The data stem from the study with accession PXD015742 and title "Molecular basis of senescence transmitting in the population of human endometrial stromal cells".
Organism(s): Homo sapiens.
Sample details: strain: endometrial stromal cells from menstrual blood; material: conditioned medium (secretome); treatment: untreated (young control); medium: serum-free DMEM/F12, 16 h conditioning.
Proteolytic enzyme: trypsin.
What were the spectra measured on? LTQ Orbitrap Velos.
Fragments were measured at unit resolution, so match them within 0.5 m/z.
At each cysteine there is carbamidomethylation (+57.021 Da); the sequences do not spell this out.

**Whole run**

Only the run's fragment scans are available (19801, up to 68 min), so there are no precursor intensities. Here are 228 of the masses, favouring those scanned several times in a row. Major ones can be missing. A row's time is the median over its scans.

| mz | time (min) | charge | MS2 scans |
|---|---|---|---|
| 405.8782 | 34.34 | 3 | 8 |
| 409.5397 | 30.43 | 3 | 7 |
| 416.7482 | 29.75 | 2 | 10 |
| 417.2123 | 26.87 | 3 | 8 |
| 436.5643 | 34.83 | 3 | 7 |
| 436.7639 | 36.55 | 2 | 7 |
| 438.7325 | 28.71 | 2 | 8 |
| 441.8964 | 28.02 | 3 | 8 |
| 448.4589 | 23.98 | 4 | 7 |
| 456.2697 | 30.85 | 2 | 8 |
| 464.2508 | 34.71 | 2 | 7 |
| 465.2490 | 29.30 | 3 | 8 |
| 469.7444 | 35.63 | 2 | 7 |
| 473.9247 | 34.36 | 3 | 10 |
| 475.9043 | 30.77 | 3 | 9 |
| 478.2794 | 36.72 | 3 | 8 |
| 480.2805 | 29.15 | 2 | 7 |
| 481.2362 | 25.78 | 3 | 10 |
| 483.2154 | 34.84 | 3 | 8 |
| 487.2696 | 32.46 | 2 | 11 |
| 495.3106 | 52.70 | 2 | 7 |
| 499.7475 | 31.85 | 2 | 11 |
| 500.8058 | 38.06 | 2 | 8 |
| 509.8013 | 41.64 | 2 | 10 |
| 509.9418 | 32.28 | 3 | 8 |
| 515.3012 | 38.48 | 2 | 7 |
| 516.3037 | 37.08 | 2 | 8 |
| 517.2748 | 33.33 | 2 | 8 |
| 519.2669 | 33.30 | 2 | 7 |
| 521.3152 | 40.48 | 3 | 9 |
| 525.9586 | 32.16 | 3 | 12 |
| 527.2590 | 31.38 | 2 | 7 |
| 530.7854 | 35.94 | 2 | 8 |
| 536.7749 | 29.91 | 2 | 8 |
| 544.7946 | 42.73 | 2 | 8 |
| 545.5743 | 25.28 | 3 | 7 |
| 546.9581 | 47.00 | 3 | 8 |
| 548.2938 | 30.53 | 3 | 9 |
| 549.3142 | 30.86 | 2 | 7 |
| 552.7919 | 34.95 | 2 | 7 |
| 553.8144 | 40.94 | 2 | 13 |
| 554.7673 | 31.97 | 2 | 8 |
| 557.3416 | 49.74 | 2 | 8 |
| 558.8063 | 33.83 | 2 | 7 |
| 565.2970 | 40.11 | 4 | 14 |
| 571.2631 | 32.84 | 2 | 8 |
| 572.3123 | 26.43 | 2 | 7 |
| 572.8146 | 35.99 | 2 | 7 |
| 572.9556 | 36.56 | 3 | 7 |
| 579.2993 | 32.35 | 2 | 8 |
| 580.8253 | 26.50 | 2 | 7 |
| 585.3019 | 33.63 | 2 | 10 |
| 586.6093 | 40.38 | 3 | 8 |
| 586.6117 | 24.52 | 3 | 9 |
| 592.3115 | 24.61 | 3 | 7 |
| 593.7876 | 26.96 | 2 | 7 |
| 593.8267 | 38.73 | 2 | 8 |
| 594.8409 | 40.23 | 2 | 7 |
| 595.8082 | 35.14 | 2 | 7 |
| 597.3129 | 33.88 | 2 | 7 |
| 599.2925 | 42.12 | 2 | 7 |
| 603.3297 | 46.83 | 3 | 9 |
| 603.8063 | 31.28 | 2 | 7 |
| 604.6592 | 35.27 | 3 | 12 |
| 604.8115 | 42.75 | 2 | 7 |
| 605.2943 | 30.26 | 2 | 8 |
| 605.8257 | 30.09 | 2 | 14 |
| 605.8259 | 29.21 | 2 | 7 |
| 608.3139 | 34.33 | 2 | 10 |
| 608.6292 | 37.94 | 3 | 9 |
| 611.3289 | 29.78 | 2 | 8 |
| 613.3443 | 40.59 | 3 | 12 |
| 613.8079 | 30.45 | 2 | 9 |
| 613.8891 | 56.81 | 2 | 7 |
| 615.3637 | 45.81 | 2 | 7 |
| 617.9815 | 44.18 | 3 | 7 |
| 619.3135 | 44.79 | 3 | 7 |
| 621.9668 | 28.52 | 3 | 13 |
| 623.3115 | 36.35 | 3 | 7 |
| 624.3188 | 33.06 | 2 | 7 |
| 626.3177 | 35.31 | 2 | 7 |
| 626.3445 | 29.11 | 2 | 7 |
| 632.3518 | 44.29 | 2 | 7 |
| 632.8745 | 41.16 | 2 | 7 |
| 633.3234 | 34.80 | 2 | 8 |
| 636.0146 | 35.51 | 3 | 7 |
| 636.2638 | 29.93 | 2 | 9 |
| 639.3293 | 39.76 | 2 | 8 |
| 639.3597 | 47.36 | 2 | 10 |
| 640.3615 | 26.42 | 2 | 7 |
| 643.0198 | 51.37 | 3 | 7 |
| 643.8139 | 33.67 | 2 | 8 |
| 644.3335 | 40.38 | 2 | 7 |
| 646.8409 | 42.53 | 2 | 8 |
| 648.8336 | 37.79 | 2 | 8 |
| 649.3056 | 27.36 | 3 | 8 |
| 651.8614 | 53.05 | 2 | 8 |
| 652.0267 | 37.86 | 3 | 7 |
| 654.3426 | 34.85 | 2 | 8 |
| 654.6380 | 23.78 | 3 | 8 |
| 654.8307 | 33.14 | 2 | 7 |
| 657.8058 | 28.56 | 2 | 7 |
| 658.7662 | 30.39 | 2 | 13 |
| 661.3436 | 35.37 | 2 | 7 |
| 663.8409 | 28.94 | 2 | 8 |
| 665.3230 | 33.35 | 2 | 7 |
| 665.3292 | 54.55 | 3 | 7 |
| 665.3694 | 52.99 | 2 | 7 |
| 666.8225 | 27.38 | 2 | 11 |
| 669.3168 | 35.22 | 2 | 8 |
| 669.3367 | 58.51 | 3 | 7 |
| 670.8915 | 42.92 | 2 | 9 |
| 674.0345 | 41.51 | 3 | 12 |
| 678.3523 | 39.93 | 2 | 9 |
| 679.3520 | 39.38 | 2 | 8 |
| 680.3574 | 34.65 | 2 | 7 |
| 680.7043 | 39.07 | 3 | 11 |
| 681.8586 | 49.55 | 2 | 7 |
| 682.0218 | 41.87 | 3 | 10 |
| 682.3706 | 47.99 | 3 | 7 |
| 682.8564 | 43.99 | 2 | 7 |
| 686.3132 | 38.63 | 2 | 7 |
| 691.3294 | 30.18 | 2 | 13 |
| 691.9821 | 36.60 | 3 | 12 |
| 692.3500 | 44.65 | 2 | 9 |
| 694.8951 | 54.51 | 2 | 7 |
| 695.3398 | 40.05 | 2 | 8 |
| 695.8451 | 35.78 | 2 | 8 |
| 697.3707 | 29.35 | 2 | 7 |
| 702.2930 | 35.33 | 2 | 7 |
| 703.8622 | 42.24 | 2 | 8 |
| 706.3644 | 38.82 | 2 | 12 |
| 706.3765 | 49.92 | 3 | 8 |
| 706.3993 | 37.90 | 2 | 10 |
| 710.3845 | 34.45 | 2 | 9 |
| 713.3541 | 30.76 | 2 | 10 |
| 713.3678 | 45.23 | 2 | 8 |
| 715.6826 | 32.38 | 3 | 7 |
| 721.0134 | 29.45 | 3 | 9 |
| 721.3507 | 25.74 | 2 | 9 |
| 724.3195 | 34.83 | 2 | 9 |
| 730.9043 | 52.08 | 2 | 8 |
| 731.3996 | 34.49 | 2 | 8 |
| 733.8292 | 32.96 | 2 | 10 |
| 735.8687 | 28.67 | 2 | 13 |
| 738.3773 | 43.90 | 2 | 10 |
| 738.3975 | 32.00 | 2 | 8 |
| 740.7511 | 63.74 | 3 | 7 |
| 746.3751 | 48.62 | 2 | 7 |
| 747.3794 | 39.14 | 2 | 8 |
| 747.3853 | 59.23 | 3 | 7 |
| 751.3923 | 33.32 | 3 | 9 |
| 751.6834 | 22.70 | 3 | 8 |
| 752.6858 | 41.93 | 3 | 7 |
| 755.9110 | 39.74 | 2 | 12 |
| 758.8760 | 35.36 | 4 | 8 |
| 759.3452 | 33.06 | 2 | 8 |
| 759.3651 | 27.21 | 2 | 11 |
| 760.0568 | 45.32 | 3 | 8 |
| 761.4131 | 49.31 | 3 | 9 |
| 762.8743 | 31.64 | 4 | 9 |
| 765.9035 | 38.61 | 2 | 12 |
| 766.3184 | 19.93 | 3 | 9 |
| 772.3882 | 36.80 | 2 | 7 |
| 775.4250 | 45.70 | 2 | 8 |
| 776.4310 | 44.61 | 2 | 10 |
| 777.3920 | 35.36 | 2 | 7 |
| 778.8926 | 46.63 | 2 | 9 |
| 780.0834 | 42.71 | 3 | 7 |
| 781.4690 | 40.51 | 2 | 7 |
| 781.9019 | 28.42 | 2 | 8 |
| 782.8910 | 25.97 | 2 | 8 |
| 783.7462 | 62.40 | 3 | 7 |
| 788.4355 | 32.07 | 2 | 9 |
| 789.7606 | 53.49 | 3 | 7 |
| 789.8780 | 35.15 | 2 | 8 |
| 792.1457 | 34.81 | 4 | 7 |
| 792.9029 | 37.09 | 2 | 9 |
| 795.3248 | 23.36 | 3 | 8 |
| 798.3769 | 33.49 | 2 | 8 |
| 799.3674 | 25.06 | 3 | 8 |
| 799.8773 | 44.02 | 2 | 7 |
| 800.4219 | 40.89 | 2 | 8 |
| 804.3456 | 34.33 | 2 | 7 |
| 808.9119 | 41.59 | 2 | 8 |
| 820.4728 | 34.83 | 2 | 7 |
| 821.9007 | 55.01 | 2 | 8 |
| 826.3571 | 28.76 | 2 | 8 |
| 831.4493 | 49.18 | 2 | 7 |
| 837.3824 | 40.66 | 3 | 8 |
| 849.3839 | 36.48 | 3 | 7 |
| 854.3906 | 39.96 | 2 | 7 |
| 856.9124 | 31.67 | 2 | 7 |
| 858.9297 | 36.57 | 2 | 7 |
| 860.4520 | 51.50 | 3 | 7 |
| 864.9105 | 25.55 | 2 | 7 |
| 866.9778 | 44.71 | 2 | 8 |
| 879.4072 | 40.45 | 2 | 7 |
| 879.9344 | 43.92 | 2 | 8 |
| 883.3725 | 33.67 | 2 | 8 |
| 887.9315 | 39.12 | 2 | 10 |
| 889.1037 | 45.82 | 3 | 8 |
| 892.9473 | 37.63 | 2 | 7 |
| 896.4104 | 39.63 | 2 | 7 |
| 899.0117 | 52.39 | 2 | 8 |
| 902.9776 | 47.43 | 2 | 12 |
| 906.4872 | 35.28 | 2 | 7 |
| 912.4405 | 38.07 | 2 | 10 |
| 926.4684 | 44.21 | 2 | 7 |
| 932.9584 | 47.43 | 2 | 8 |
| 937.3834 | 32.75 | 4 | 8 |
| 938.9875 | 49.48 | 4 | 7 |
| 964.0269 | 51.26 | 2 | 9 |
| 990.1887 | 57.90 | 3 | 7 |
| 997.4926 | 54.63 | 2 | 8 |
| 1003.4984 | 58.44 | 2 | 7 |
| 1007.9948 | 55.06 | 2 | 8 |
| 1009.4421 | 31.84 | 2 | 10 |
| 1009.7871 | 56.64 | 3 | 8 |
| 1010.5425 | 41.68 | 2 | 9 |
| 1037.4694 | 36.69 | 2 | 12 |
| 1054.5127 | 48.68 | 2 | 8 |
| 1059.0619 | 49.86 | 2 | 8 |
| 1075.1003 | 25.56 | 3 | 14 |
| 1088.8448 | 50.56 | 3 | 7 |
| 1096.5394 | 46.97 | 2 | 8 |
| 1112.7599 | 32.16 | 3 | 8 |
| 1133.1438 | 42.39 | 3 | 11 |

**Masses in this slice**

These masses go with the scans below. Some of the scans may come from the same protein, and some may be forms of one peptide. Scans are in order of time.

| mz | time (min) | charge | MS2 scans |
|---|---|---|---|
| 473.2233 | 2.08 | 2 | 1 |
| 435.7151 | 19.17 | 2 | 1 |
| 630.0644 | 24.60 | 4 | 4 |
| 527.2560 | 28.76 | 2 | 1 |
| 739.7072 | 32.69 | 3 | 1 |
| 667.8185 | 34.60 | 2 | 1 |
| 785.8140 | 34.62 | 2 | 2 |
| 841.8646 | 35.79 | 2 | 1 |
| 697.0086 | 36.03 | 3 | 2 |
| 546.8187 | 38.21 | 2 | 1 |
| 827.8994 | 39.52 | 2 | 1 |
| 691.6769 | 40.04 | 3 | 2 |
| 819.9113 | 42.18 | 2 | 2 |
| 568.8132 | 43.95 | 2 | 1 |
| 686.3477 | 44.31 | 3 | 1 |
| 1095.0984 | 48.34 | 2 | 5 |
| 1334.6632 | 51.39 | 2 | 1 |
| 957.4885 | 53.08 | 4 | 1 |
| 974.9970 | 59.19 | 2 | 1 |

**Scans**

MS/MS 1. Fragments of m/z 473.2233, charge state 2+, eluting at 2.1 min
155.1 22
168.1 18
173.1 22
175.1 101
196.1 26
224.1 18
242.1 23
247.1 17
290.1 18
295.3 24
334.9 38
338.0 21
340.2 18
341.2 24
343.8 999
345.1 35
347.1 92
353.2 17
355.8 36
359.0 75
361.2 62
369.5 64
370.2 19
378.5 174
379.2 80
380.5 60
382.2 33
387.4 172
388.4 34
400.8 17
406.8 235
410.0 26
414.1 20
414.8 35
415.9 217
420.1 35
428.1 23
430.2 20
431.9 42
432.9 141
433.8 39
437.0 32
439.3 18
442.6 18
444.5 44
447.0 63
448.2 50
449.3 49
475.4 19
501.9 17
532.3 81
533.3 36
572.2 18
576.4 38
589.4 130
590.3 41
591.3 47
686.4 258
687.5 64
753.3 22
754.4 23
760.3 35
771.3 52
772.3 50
Proposed peptides:
#1 DGSPGGKGDR - confident, 99%
Protein: Collagen alpha-1(III) chain (COL3A1, P02461)
Ion assignments:
155.1: b2-H2O
173.1: b2
175.1: y1
242.1: b3-H2O
290.1: y2
343.8: y7(2+)
347.1: y3
387.4: y8(2+)
406.8: y9-H2O(2+)
415.9: y9(2+)
532.3: y5
533.3: y5 M+1
589.4: y6
590.3: y6 M+1
686.4: y7
687.5: y7 M+1
753.3: b9-H2O
771.3: b9

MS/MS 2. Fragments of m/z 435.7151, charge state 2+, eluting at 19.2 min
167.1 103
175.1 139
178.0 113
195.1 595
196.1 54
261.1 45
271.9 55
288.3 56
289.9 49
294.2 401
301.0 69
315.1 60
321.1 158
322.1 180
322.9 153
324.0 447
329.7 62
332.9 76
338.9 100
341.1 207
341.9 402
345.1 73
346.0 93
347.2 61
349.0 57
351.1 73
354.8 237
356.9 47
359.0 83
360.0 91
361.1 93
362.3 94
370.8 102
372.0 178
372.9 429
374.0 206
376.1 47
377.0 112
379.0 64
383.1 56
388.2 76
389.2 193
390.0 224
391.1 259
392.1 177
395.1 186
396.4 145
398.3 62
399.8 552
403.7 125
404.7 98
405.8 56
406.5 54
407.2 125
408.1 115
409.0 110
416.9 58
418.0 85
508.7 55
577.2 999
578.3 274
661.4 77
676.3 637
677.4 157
Proposed peptides:
#1 GHVWTDR - confident, 99%
Protein: Matrix remodeling-associated protein 8 (MXRA8, Q9BRK3)
Ion assignments:
167.1: a2
175.1: y1
195.1: b2
294.2: b3
391.1: y3
407.2: y6(2+)
577.2: y4
578.3: y4 M+1
676.3: y5
677.4: y5 M+1

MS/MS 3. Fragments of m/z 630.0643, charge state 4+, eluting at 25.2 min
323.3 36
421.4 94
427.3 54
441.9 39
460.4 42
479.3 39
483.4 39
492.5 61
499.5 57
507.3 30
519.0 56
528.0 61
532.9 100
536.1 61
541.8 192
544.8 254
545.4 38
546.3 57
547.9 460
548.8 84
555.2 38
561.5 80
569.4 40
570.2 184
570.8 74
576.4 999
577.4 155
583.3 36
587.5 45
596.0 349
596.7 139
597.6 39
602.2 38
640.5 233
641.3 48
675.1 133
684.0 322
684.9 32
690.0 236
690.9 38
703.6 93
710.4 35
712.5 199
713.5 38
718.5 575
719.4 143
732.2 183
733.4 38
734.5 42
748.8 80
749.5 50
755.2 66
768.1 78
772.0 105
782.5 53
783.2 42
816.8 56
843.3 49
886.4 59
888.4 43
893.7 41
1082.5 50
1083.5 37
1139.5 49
Proposed peptides:
#1 GETGAPGLKGENGLPGENGAPGPMGPR - fairly confident, 90%
Protein: Collagen alpha-1(III) chain (COL3A1, P02461)
Ion assignments:
460.4: y4
541.8: y11(2+)
570.2: b7
690.0: b15(2+)
703.6: y15(2+)
718.5: b16(2+)
782.5: y8
1082.5: y11
1083.5: y11 M+1
1139.5: y12

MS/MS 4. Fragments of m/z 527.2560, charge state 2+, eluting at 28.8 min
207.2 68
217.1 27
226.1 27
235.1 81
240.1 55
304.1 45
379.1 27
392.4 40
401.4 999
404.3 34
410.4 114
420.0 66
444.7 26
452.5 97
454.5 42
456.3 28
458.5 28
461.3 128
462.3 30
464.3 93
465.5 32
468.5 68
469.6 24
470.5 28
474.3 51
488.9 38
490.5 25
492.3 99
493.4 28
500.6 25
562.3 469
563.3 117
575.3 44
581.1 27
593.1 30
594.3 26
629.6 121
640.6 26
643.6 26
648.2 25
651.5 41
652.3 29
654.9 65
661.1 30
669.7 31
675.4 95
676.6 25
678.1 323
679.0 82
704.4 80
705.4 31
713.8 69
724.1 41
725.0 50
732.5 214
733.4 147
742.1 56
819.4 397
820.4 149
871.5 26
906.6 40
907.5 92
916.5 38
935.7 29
Proposed peptides: unknown

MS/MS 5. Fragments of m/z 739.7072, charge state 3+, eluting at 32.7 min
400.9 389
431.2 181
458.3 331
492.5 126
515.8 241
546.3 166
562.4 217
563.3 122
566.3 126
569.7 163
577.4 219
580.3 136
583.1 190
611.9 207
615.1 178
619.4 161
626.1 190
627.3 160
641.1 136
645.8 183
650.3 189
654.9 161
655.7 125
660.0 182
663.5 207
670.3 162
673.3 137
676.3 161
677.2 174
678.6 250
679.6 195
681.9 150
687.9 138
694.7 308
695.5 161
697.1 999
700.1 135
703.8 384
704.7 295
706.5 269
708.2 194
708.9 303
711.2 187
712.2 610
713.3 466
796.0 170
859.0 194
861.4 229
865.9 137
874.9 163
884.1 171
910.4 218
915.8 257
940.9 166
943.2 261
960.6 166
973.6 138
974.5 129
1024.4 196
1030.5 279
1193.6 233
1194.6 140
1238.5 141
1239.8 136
Proposed peptides:
#1 LRPM[+15.9949]SM[+15.9949]LYYDDGQNIIKK - fairly confident, 90%
Protein: Inhibin beta A chain (INHBA, P08476)
Ion assignments:
400.9: y7(2+)
431.2: b7(2+)
458.3: y8(2+)
515.8: y9(2+)
859.0: b14(2+)
861.4: b7
1030.5: y9
1193.6: y10
1194.6: y10 M+1

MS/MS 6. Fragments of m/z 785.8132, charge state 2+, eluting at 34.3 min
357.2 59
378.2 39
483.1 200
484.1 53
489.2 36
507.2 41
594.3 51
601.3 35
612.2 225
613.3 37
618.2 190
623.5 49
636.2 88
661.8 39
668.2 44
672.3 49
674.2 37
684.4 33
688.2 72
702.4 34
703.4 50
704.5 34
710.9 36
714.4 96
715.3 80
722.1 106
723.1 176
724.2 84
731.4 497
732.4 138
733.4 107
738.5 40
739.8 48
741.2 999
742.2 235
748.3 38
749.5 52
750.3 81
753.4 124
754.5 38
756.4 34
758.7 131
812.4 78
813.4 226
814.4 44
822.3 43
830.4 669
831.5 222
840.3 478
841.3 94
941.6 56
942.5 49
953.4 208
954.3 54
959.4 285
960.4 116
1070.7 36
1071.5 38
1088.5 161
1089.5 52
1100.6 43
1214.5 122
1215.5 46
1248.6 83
Proposed peptides:
#1 DIQNM[+15.9949]IVEECGCS - confident, 99%
Protein: Inhibin beta A chain (INHBA, P08476)
Ion assignments:
357.2: b3
483.1: y4
484.1: y4 M+1
601.3: b5-NH3
612.2: y5
613.3: y5 M+1
618.2: b5
703.4: a6
714.4: b6-NH3
723.1: y6-H2O
724.2: y6-H2O M+1
731.4: b6
732.4: b6 M+1
741.2: y6
742.2: y6 M+1
812.4: b7-H2O
813.4: b7-NH3
814.4: b7-NH3 M+1
822.3: y7-H2O
830.4: b7
831.5: b7 M+1
840.3: y7
841.3: y7 M+1
953.4: y8
954.3: y8 M+1
959.4: b8
960.4: b8 M+1
1071.5: b9-NH3
1088.5: b9
1089.5: b9 M+1
1214.5: y10
1215.5: y10 M+1
1248.6: b10

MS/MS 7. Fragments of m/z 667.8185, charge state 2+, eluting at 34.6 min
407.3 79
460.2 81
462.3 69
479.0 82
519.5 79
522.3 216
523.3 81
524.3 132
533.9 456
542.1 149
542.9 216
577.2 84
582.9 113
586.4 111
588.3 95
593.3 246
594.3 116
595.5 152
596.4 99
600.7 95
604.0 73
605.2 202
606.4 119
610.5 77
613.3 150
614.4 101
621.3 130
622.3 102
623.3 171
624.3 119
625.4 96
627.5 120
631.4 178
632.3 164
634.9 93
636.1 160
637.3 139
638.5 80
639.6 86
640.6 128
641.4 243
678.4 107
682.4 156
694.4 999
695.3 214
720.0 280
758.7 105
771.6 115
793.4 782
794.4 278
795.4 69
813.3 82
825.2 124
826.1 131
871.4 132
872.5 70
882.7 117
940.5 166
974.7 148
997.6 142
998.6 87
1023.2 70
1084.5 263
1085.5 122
Proposed peptides:
#1 YSSGFVTADM[+15.9949]IK - confident, 99%
Protein: NADH-cytochrome b5 reductase 2 (CYB5R2, Q6BCY4)
Ion assignments:
407.3: y3
522.3: y4
523.3: y4 M+1
524.3: b5-H2O
533.9: y10-H2O(2+)
542.1: b5
542.9: y10(2+)
586.4: y11(2+)
593.3: y5
594.3: y5 M+1
623.3: b6-H2O
694.4: y6
695.3: y6 M+1
793.4: y7
794.4: y7 M+1
940.5: y8
997.6: y9
998.6: y9 M+1
1084.5: y10
1085.5: y10 M+1

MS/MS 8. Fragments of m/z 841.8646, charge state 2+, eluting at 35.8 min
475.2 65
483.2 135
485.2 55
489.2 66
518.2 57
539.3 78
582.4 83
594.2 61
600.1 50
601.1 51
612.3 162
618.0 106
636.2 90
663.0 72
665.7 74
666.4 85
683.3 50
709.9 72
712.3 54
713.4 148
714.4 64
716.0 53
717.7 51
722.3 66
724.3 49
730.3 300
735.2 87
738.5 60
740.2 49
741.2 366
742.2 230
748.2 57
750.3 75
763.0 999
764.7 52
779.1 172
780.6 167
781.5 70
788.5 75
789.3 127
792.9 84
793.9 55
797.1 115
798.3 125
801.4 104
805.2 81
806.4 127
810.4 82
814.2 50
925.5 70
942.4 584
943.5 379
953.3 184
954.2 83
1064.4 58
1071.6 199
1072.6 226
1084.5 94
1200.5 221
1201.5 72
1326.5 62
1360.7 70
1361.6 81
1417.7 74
Relative to scan 6, the neutral mass is about 112.10 Da heavier. Recurring here: that scan's y4, y5, y6 and y8. Shifted by that mass: scan 6's b5 to 730.3 (b6 here), b7 to 942.4 (b8 here), b8 to 1071.6 (b9 here), b9 to 1200.5 (b10 here), b10 to 1360.7 (b11 here).
Proposed peptides:
#1 KDIQNMIVEECGCS - confident, 99%
Protein: Inhibin beta A chain (INHBA, P08476)
Ion assignments:
483.2: y4
485.2: b4
582.4: b5-NH3
594.2: y5-H2O
612.3: y5
712.3: b6-H2O
713.4: b6-NH3
714.4: b6-NH3 M+1
730.3: b6
741.2: y6
742.2: y6 M+1
789.3: b13(2+)
925.5: b8-NH3
942.4: b8
943.5: b8 M+1
953.3: y8
954.2: y8 M+1
1071.6: b9
1084.5: y9
1200.5: b10
1201.5: b10 M+1
1326.5: y11
1360.7: b11
1417.7: b12

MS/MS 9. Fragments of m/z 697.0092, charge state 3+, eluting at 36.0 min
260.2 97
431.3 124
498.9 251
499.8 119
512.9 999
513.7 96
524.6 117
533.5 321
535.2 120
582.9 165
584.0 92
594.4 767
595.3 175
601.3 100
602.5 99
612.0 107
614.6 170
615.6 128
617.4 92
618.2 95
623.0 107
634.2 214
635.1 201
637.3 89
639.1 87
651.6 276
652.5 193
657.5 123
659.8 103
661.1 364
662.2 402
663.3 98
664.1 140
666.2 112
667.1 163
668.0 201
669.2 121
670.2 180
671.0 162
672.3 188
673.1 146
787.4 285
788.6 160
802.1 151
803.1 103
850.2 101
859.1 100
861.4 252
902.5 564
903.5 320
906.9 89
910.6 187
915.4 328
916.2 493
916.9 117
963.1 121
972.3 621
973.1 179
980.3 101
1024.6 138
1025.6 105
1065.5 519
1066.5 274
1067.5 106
Against scan 5, the neutral mass is about 128.09 Da lighter. The peaks in common include that scan's b7, b7(2+) and b14(2+). Moved by the same mass: scan 5's y9 to 902.5 (y8 here), y10 to 1065.5 (y9 here).
Proposed peptides:
#1 LRPM[+15.9949]SM[+15.9949]LYYDDGQNIIK - confident, 99%
Protein: Inhibin beta A chain (INHBA, P08476)
Ion assignments:
260.2: y2
431.3: b7(2+)
512.9: b8(2+)
533.5: y9(2+)
594.4: b9(2+)
601.3: b5
672.3: y6
787.4: y7
859.1: b14(2+)
861.4: b7
902.5: y8
903.5: y8 M+1
910.6: y15(2+)
915.4: b15(2+)
963.1: b16-H2O(2+)
972.3: b16(2+)
1065.5: y9
1066.5: y9 M+1

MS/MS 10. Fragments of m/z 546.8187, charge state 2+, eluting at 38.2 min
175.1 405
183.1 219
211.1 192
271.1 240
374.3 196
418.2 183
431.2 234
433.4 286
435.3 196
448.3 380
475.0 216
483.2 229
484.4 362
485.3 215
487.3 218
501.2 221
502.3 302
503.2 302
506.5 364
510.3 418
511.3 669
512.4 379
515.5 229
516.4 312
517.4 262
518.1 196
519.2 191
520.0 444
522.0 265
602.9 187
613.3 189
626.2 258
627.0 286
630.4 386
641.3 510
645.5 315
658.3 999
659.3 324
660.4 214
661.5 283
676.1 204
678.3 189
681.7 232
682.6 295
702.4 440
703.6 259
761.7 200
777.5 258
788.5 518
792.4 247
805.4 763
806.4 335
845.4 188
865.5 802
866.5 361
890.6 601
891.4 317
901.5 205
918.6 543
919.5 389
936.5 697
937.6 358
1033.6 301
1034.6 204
Proposed peptides:
#1 RAYGPLFLR - confident, 99%
Protein: Matrix remodeling-associated protein 8 (MXRA8, Q9BRK3)
Ion assignments:
175.1: y1
211.1: b2-NH3
271.1: y2-NH3
374.3: b3-NH3
418.2: y3-NH3
431.2: b4-NH3
433.4: y7(2+)
435.3: y3
448.3: b4
645.5: y5
658.3: b6
659.3: b6 M+1
702.4: y6
703.6: y6 M+1
805.4: b7
806.4: b7 M+1
865.5: y7
866.5: y7 M+1
901.5: b8-NH3
918.6: b8
919.5: b8 M+1
936.5: y8
937.6: y8 M+1

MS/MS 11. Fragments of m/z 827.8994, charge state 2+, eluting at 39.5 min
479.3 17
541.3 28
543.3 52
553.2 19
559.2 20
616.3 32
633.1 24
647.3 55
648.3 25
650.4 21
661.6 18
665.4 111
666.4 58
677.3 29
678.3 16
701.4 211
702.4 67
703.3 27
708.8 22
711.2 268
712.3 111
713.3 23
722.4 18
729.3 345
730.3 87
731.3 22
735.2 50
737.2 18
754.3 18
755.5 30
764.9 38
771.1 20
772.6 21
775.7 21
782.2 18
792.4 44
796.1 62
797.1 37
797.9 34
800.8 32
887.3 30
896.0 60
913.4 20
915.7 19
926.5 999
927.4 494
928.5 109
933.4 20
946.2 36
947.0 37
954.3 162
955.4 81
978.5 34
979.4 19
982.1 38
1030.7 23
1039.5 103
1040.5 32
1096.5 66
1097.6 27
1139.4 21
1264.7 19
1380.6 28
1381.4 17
Proposed peptides:
#1 GEM[+15.9949]GPAGIPGAPGLMGAR - fairly confident, 90%
Protein: Collagen alpha-1(III) chain (COL3A1, P02461)
Ion assignments:
541.3: b6-H2O
616.3: b7
701.4: y7
702.4: y7 M+1
711.2: b8-H2O
712.3: b8-H2O M+1
729.3: b8
730.3: b8 M+1
926.5: y10
927.4: y10 M+1
954.3: b11
955.4: b11 M+1
1039.5: y11
1040.5: y11 M+1
1096.5: y12
1097.6: y12 M+1

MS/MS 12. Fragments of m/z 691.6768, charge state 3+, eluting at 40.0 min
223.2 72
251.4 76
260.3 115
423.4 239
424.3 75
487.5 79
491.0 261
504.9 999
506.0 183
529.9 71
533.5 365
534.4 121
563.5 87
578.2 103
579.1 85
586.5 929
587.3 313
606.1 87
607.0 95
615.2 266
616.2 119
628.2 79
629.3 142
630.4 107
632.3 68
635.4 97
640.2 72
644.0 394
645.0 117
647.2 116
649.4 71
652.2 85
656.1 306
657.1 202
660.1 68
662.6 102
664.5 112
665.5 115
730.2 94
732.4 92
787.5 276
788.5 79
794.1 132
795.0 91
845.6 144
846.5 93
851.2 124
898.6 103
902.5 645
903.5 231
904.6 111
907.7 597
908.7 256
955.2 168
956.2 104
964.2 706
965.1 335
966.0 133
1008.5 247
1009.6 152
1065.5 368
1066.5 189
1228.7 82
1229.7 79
Compared with scan 9, this peptide measures about 16.00 Da lighter. Shared peaks include that scan's y2, y7, y9 and y9(2+). Shifted by that mass, divided by the ion's charge: that scan's b7(2+) to 423.4, b8(2+) to 504.9, b9(2+) to 586.5, b14(2+) to 851.2, b15(2+) to 907.7.
Proposed peptides:
#1 LRPMSM[+15.9949]LYYDDGQNIIK - leaning, 70%
#2 LRPM[+15.9949]SMLYYDDGQNIIK - doubtful, 30%
Positional isomers that this scan does not fully resolve.
Protein: Inhibin beta A chain (INHBA, P08476)
Ion assignments (best match):
260.3: y2
423.4: b7(2+)
487.5: y4
504.9: b8(2+)
533.5: y9(2+)
586.5: b9(2+)
644.0: b10(2+)
730.2: b12(2+)
732.4: b6
787.5: y7
794.1: b13(2+)
845.6: b7 or y14-NH3(2+)
851.2: b14(2+)
898.6: b15-H2O(2+)
902.5: y8 or y15(2+)
907.7: b15(2+)
955.2: b16-H2O(2+)
964.2: b16(2+)
1008.5: b8
1009.6: b8 M+1
1065.5: y9
1066.5: y9 M+1
1228.7: y10
1229.7: y10 M+1

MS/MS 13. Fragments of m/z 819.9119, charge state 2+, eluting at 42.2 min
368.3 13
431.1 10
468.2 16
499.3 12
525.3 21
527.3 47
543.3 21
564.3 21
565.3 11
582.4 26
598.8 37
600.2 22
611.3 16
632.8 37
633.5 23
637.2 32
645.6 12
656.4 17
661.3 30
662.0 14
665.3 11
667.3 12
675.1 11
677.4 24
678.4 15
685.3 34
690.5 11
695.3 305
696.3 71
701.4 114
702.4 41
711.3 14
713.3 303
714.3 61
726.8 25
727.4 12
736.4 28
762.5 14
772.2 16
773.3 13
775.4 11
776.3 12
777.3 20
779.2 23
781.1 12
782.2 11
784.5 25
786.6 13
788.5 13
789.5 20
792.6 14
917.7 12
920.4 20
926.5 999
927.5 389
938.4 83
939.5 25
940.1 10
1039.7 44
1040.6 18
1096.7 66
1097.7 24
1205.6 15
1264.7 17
Relative to scan 11, the neutral mass is about 15.98 Da lighter. Recurring here: that scan's y7, y10, y11 and y12. Moved by the same mass: scan 11's b7 to 600.2, b8 to 713.3, b11 to 938.4.
Proposed peptides:
#1 GEMGPAGIPGAPGLMGAR - confident, 99%
Protein: Collagen alpha-1(III) chain (COL3A1, P02461)
Ion assignments:
525.3: b6-H2O
543.3: b6
582.4: b7-H2O
600.2: b7
632.8: y14(2+)
661.3: y15(2+)
685.3: a8
695.3: b8-H2O
701.4: y7
702.4: y7 M+1
713.3: b8
714.3: b8 M+1
726.8: y16(2+)
920.4: b11-H2O
926.5: y10
927.5: y10 M+1
938.4: b11
939.5: b11 M+1
1039.7: y11
1040.6: y11 M+1
1096.7: y12
1097.7: y12 M+1

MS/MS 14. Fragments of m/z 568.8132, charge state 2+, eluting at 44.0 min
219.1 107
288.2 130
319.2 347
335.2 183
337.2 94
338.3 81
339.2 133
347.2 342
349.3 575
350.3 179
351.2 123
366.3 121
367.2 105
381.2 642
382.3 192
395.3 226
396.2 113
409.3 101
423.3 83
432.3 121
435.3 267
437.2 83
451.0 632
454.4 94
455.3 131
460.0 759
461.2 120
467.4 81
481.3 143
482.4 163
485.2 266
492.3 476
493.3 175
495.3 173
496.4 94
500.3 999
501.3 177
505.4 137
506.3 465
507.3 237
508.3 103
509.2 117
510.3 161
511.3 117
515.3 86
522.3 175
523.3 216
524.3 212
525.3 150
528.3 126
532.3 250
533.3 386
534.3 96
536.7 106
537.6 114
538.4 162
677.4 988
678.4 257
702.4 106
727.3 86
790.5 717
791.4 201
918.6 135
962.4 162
Proposed peptides:
#1 FAQLLEM[+15.9949]LR - confident, 99%
Protein: N-sulphoglucosamine sulphohydrolase (SGSH, P51688)
Ion assignments:
219.1: b2
288.2: y2
319.2: a3
339.2: y5(2+)
347.2: b3
435.3: y3
460.0: y7(2+)
495.3: y8(2+)
677.4: y5
678.4: y5 M+1
702.4: b6
790.5: y6
791.4: y6 M+1
918.6: y7
962.4: b8

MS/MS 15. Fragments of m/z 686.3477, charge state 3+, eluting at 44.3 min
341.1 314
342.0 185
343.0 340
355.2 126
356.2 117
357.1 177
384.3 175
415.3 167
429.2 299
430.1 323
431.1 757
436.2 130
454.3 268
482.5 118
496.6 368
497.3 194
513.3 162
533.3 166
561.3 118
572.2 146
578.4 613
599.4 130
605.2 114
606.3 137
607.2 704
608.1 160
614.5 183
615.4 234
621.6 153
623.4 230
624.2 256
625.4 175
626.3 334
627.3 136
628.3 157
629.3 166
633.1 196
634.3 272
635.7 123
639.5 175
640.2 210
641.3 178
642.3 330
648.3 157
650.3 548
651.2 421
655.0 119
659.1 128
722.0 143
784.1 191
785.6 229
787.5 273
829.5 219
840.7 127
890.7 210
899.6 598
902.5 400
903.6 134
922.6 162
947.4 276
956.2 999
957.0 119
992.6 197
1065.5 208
Against scan 9, the neutral mass is about 31.98 Da lighter. The peaks in common include that scan's y7, y8, y9 and y9(2+). Shifted by that mass, divided by the ion's charge: that scan's b7 to 829.5, b7(2+) to 415.3, b8(2+) to 496.6, b9(2+) to 578.4, b15(2+) to 899.6.
Proposed peptides:
#1 LRPMSMLYYDDGQNIIK - confident, 99%
Protein: Inhibin beta A chain (INHBA, P08476)
Ion assignments:
415.3: b7(2+)
496.6: b8(2+)
533.3: y9(2+)
578.4: b9(2+)
615.4: y5
722.0: b12(2+)
787.5: y7
829.5: b7
899.6: b15(2+)
902.5: y8
903.6: y8 M+1
956.2: b16(2+)
992.6: b8
1065.5: y9

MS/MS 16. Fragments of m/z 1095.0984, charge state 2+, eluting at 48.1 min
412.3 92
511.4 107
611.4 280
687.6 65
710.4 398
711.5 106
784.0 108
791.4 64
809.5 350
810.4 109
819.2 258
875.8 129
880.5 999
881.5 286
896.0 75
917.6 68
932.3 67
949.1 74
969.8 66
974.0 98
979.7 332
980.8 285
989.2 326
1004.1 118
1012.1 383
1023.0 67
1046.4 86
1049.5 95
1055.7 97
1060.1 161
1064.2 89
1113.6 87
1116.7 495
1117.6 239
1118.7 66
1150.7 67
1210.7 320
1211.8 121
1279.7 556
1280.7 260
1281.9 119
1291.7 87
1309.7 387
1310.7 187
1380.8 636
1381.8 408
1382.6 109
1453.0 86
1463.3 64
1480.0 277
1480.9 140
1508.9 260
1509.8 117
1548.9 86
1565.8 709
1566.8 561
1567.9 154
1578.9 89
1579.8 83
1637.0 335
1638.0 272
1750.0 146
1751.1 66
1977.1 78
Proposed peptides:
#1 VIGGLLAGQTYHVAVVCYLR - confident, 99%
Protein: Collagen alpha-3(VI) chain (COL6A3, P12111)
Ion assignments:
412.3: a5
611.4: y4
710.4: y5
711.5: y5 M+1
809.5: y6
810.4: y6 M+1
819.2: y14(2+)
875.8: y15(2+)
880.5: y7
881.5: y7 M+1
932.3: y16(2+)
979.7: y8
989.2: y18(2+)
1055.7: b11-H2O
1116.7: y9
1117.6: y9 M+1
1210.7: b12
1211.8: b12 M+1
1279.7: y10
1280.7: y10 M+1
1291.7: b13-H2O
1309.7: b13
1310.7: b13 M+1
1380.8: y11
1381.8: y11 M+1
1480.0: b15
1480.9: b15 M+1
1508.9: y12
1509.8: y12 M+1
1548.9: y13-NH3
1565.8: y13
1566.8: y13 M+1
1578.9: b16
1579.8: b16 M+1
1637.0: y14
1638.0: y14 M+1
1750.0: y15
1751.1: y15 M+1
1977.1: y18

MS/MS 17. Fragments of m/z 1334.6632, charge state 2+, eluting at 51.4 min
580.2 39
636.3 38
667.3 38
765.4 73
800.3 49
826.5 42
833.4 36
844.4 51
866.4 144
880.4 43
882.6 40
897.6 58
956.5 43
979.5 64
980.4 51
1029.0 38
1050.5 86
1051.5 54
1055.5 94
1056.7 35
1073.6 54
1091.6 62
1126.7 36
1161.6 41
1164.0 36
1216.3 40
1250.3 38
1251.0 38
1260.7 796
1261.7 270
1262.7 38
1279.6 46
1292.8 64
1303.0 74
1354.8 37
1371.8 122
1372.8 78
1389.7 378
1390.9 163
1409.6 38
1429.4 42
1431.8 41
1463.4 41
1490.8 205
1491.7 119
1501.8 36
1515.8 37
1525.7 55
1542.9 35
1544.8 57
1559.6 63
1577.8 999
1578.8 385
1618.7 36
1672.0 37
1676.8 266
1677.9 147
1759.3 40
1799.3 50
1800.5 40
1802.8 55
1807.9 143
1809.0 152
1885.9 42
Proposed peptides:
#1 SASSSTINLMVSTEPLALTETDICK - confident, 99%
Protein: Collagen alpha-3(VI) chain (COL6A3, P12111)
Ion assignments:
636.3: y5
765.4: y6
833.4: a9
844.4: b9-NH3
866.4: y7
979.5: y8
1050.5: y9
1051.5: y9 M+1
1073.6: b11-H2O
1091.6: b11
1161.6: b12-NH3
1260.7: y11
1279.6: b13
1371.8: y12-H2O
1389.7: y12
1390.9: y12 M+1
1490.8: y13
1491.7: y13 M+1
1577.8: y14
1578.8: y14 M+1
1618.7: b16
1672.0: b17-H2O
1676.8: y15
1677.9: y15 M+1
1802.8: b18
1807.9: y16
1809.0: y16 M+1
1885.9: b19-H2O

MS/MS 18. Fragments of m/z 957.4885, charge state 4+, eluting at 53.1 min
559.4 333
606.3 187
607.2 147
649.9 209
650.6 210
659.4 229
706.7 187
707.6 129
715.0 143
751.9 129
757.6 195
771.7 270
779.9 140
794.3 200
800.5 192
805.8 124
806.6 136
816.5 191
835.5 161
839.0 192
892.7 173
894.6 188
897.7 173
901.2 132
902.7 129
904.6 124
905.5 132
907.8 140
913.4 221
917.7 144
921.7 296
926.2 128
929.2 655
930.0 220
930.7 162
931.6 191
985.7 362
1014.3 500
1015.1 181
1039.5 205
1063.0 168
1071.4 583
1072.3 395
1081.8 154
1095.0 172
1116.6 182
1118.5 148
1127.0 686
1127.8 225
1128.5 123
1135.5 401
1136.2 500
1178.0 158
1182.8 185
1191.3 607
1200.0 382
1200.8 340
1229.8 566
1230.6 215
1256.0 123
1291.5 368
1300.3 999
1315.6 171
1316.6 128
Proposed peptides:
#1 LLGHGQPLNWISLEQNGIM[+15.9949]VELPQLTIHQM[+15.9949]PCK - fairly confident, 90%
Protein: Plasma alpha-L-fucosidase (FUCA2, Q9BTY2)
Ion assignments:
606.3: b6
816.5: b8 or y6
901.2: b16(2+)
930.7: b9
985.7: y16(2+)
1014.3: y17(2+)
1071.4: y18(2+)
1116.6: b10
1135.5: y19(2+)
1200.0: y20(2+)
1229.8: b11 or b22(2+)
1256.0: y21(2+)

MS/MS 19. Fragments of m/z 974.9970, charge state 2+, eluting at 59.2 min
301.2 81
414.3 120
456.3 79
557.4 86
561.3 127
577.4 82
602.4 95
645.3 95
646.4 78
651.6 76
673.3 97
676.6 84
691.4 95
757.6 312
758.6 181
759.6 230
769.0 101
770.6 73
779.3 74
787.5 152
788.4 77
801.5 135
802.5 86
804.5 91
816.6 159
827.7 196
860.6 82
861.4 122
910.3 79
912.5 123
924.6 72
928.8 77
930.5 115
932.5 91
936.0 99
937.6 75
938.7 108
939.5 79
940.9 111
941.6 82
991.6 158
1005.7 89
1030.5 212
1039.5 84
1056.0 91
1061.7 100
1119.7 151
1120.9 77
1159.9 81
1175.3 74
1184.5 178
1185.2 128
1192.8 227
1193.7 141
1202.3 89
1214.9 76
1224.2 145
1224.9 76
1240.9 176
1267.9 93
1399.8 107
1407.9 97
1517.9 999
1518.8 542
Proposed peptides:
#1 CASIPDIMEQLQFIGVK - fairly confident, 90%
Protein: DBH-like monooxygenase protein 1 (MOXD1, Q6UVY6)
Ion assignments:
301.2: b3-H2O
414.3: b4-H2O
691.4: y6
757.6: b7
758.6: b7 M+1
759.6: y13(2+)
804.5: y7
932.5: y8
1061.7: y9
1192.8: y10
1193.7: y10 M+1
1517.9: y13
1518.8: y13 M+1

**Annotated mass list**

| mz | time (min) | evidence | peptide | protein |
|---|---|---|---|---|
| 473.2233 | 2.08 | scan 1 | DGSPGGKGDR | COL3A1 |
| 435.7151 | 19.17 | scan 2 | GHVWTDR | MXRA8 |
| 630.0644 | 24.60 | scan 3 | GETGAPGLKGENGLPGENGAPGPMGPR | COL3A1 |
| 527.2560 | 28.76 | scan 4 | not assigned | - |
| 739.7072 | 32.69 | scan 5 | LRPM[+15.9949]SM[+15.9949]LYYDDGQNIIKK | INHBA |
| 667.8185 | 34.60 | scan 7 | YSSGFVTADM[+15.9949]IK | CYB5R2 |
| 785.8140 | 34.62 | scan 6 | DIQNM[+15.9949]IVEECGCS | INHBA |
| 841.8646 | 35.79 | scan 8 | KDIQNMIVEECGCS | INHBA |
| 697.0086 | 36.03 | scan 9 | LRPM[+15.9949]SM[+15.9949]LYYDDGQNIIK | INHBA |
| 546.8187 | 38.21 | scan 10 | RAYGPLFLR | MXRA8 |
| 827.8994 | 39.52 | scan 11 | GEM[+15.9949]GPAGIPGAPGLMGAR | COL3A1 |
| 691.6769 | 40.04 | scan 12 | LRPMSM[+15.9949]LYYDDGQNIIK (site uncertain) | INHBA |
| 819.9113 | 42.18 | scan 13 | GEMGPAGIPGAPGLMGAR | COL3A1 |
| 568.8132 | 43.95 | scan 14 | FAQLLEM[+15.9949]LR | SGSH |
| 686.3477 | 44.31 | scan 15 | LRPMSMLYYDDGQNIIK | INHBA |
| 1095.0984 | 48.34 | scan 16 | VIGGLLAGQTYHVAVVCYLR | COL6A3 |
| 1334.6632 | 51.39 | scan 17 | SASSSTINLMVSTEPLALTETDICK | COL6A3 |
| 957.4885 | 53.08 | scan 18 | LLGHGQPLNWISLEQNGIM[+15.9949]VELPQLTIHQM[+15.9949]PCK | FUCA2 |
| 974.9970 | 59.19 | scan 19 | CASIPDIMEQLQFIGVK | MOXD1 |

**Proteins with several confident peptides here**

- Scans 1, 3, 11 and 13: 3 peptides of Collagen alpha-1(III) chain (COL3A1, P02461). These scans cover residues 276-302, 396-413 and 1025-1034 of its 1466 residues.
- Scans 2 and 10: 2 peptides of Matrix remodeling-associated protein 8 (MXRA8, Q9BRK3). These scans cover residues 190-196 and 232-240 of its 442 residues.
- Scans 5, 6, 8, 9, 12 and 15: 4 peptides of Inhibin beta A chain (INHBA, P08476). These scans cover residues 396-426 of its 426 residues.
- Scans 16 and 17: 2 peptides of Collagen alpha-3(VI) chain (COL6A3, P12111). These scans cover residues 3044-3063 and 3089-3113 of its 3177 residues.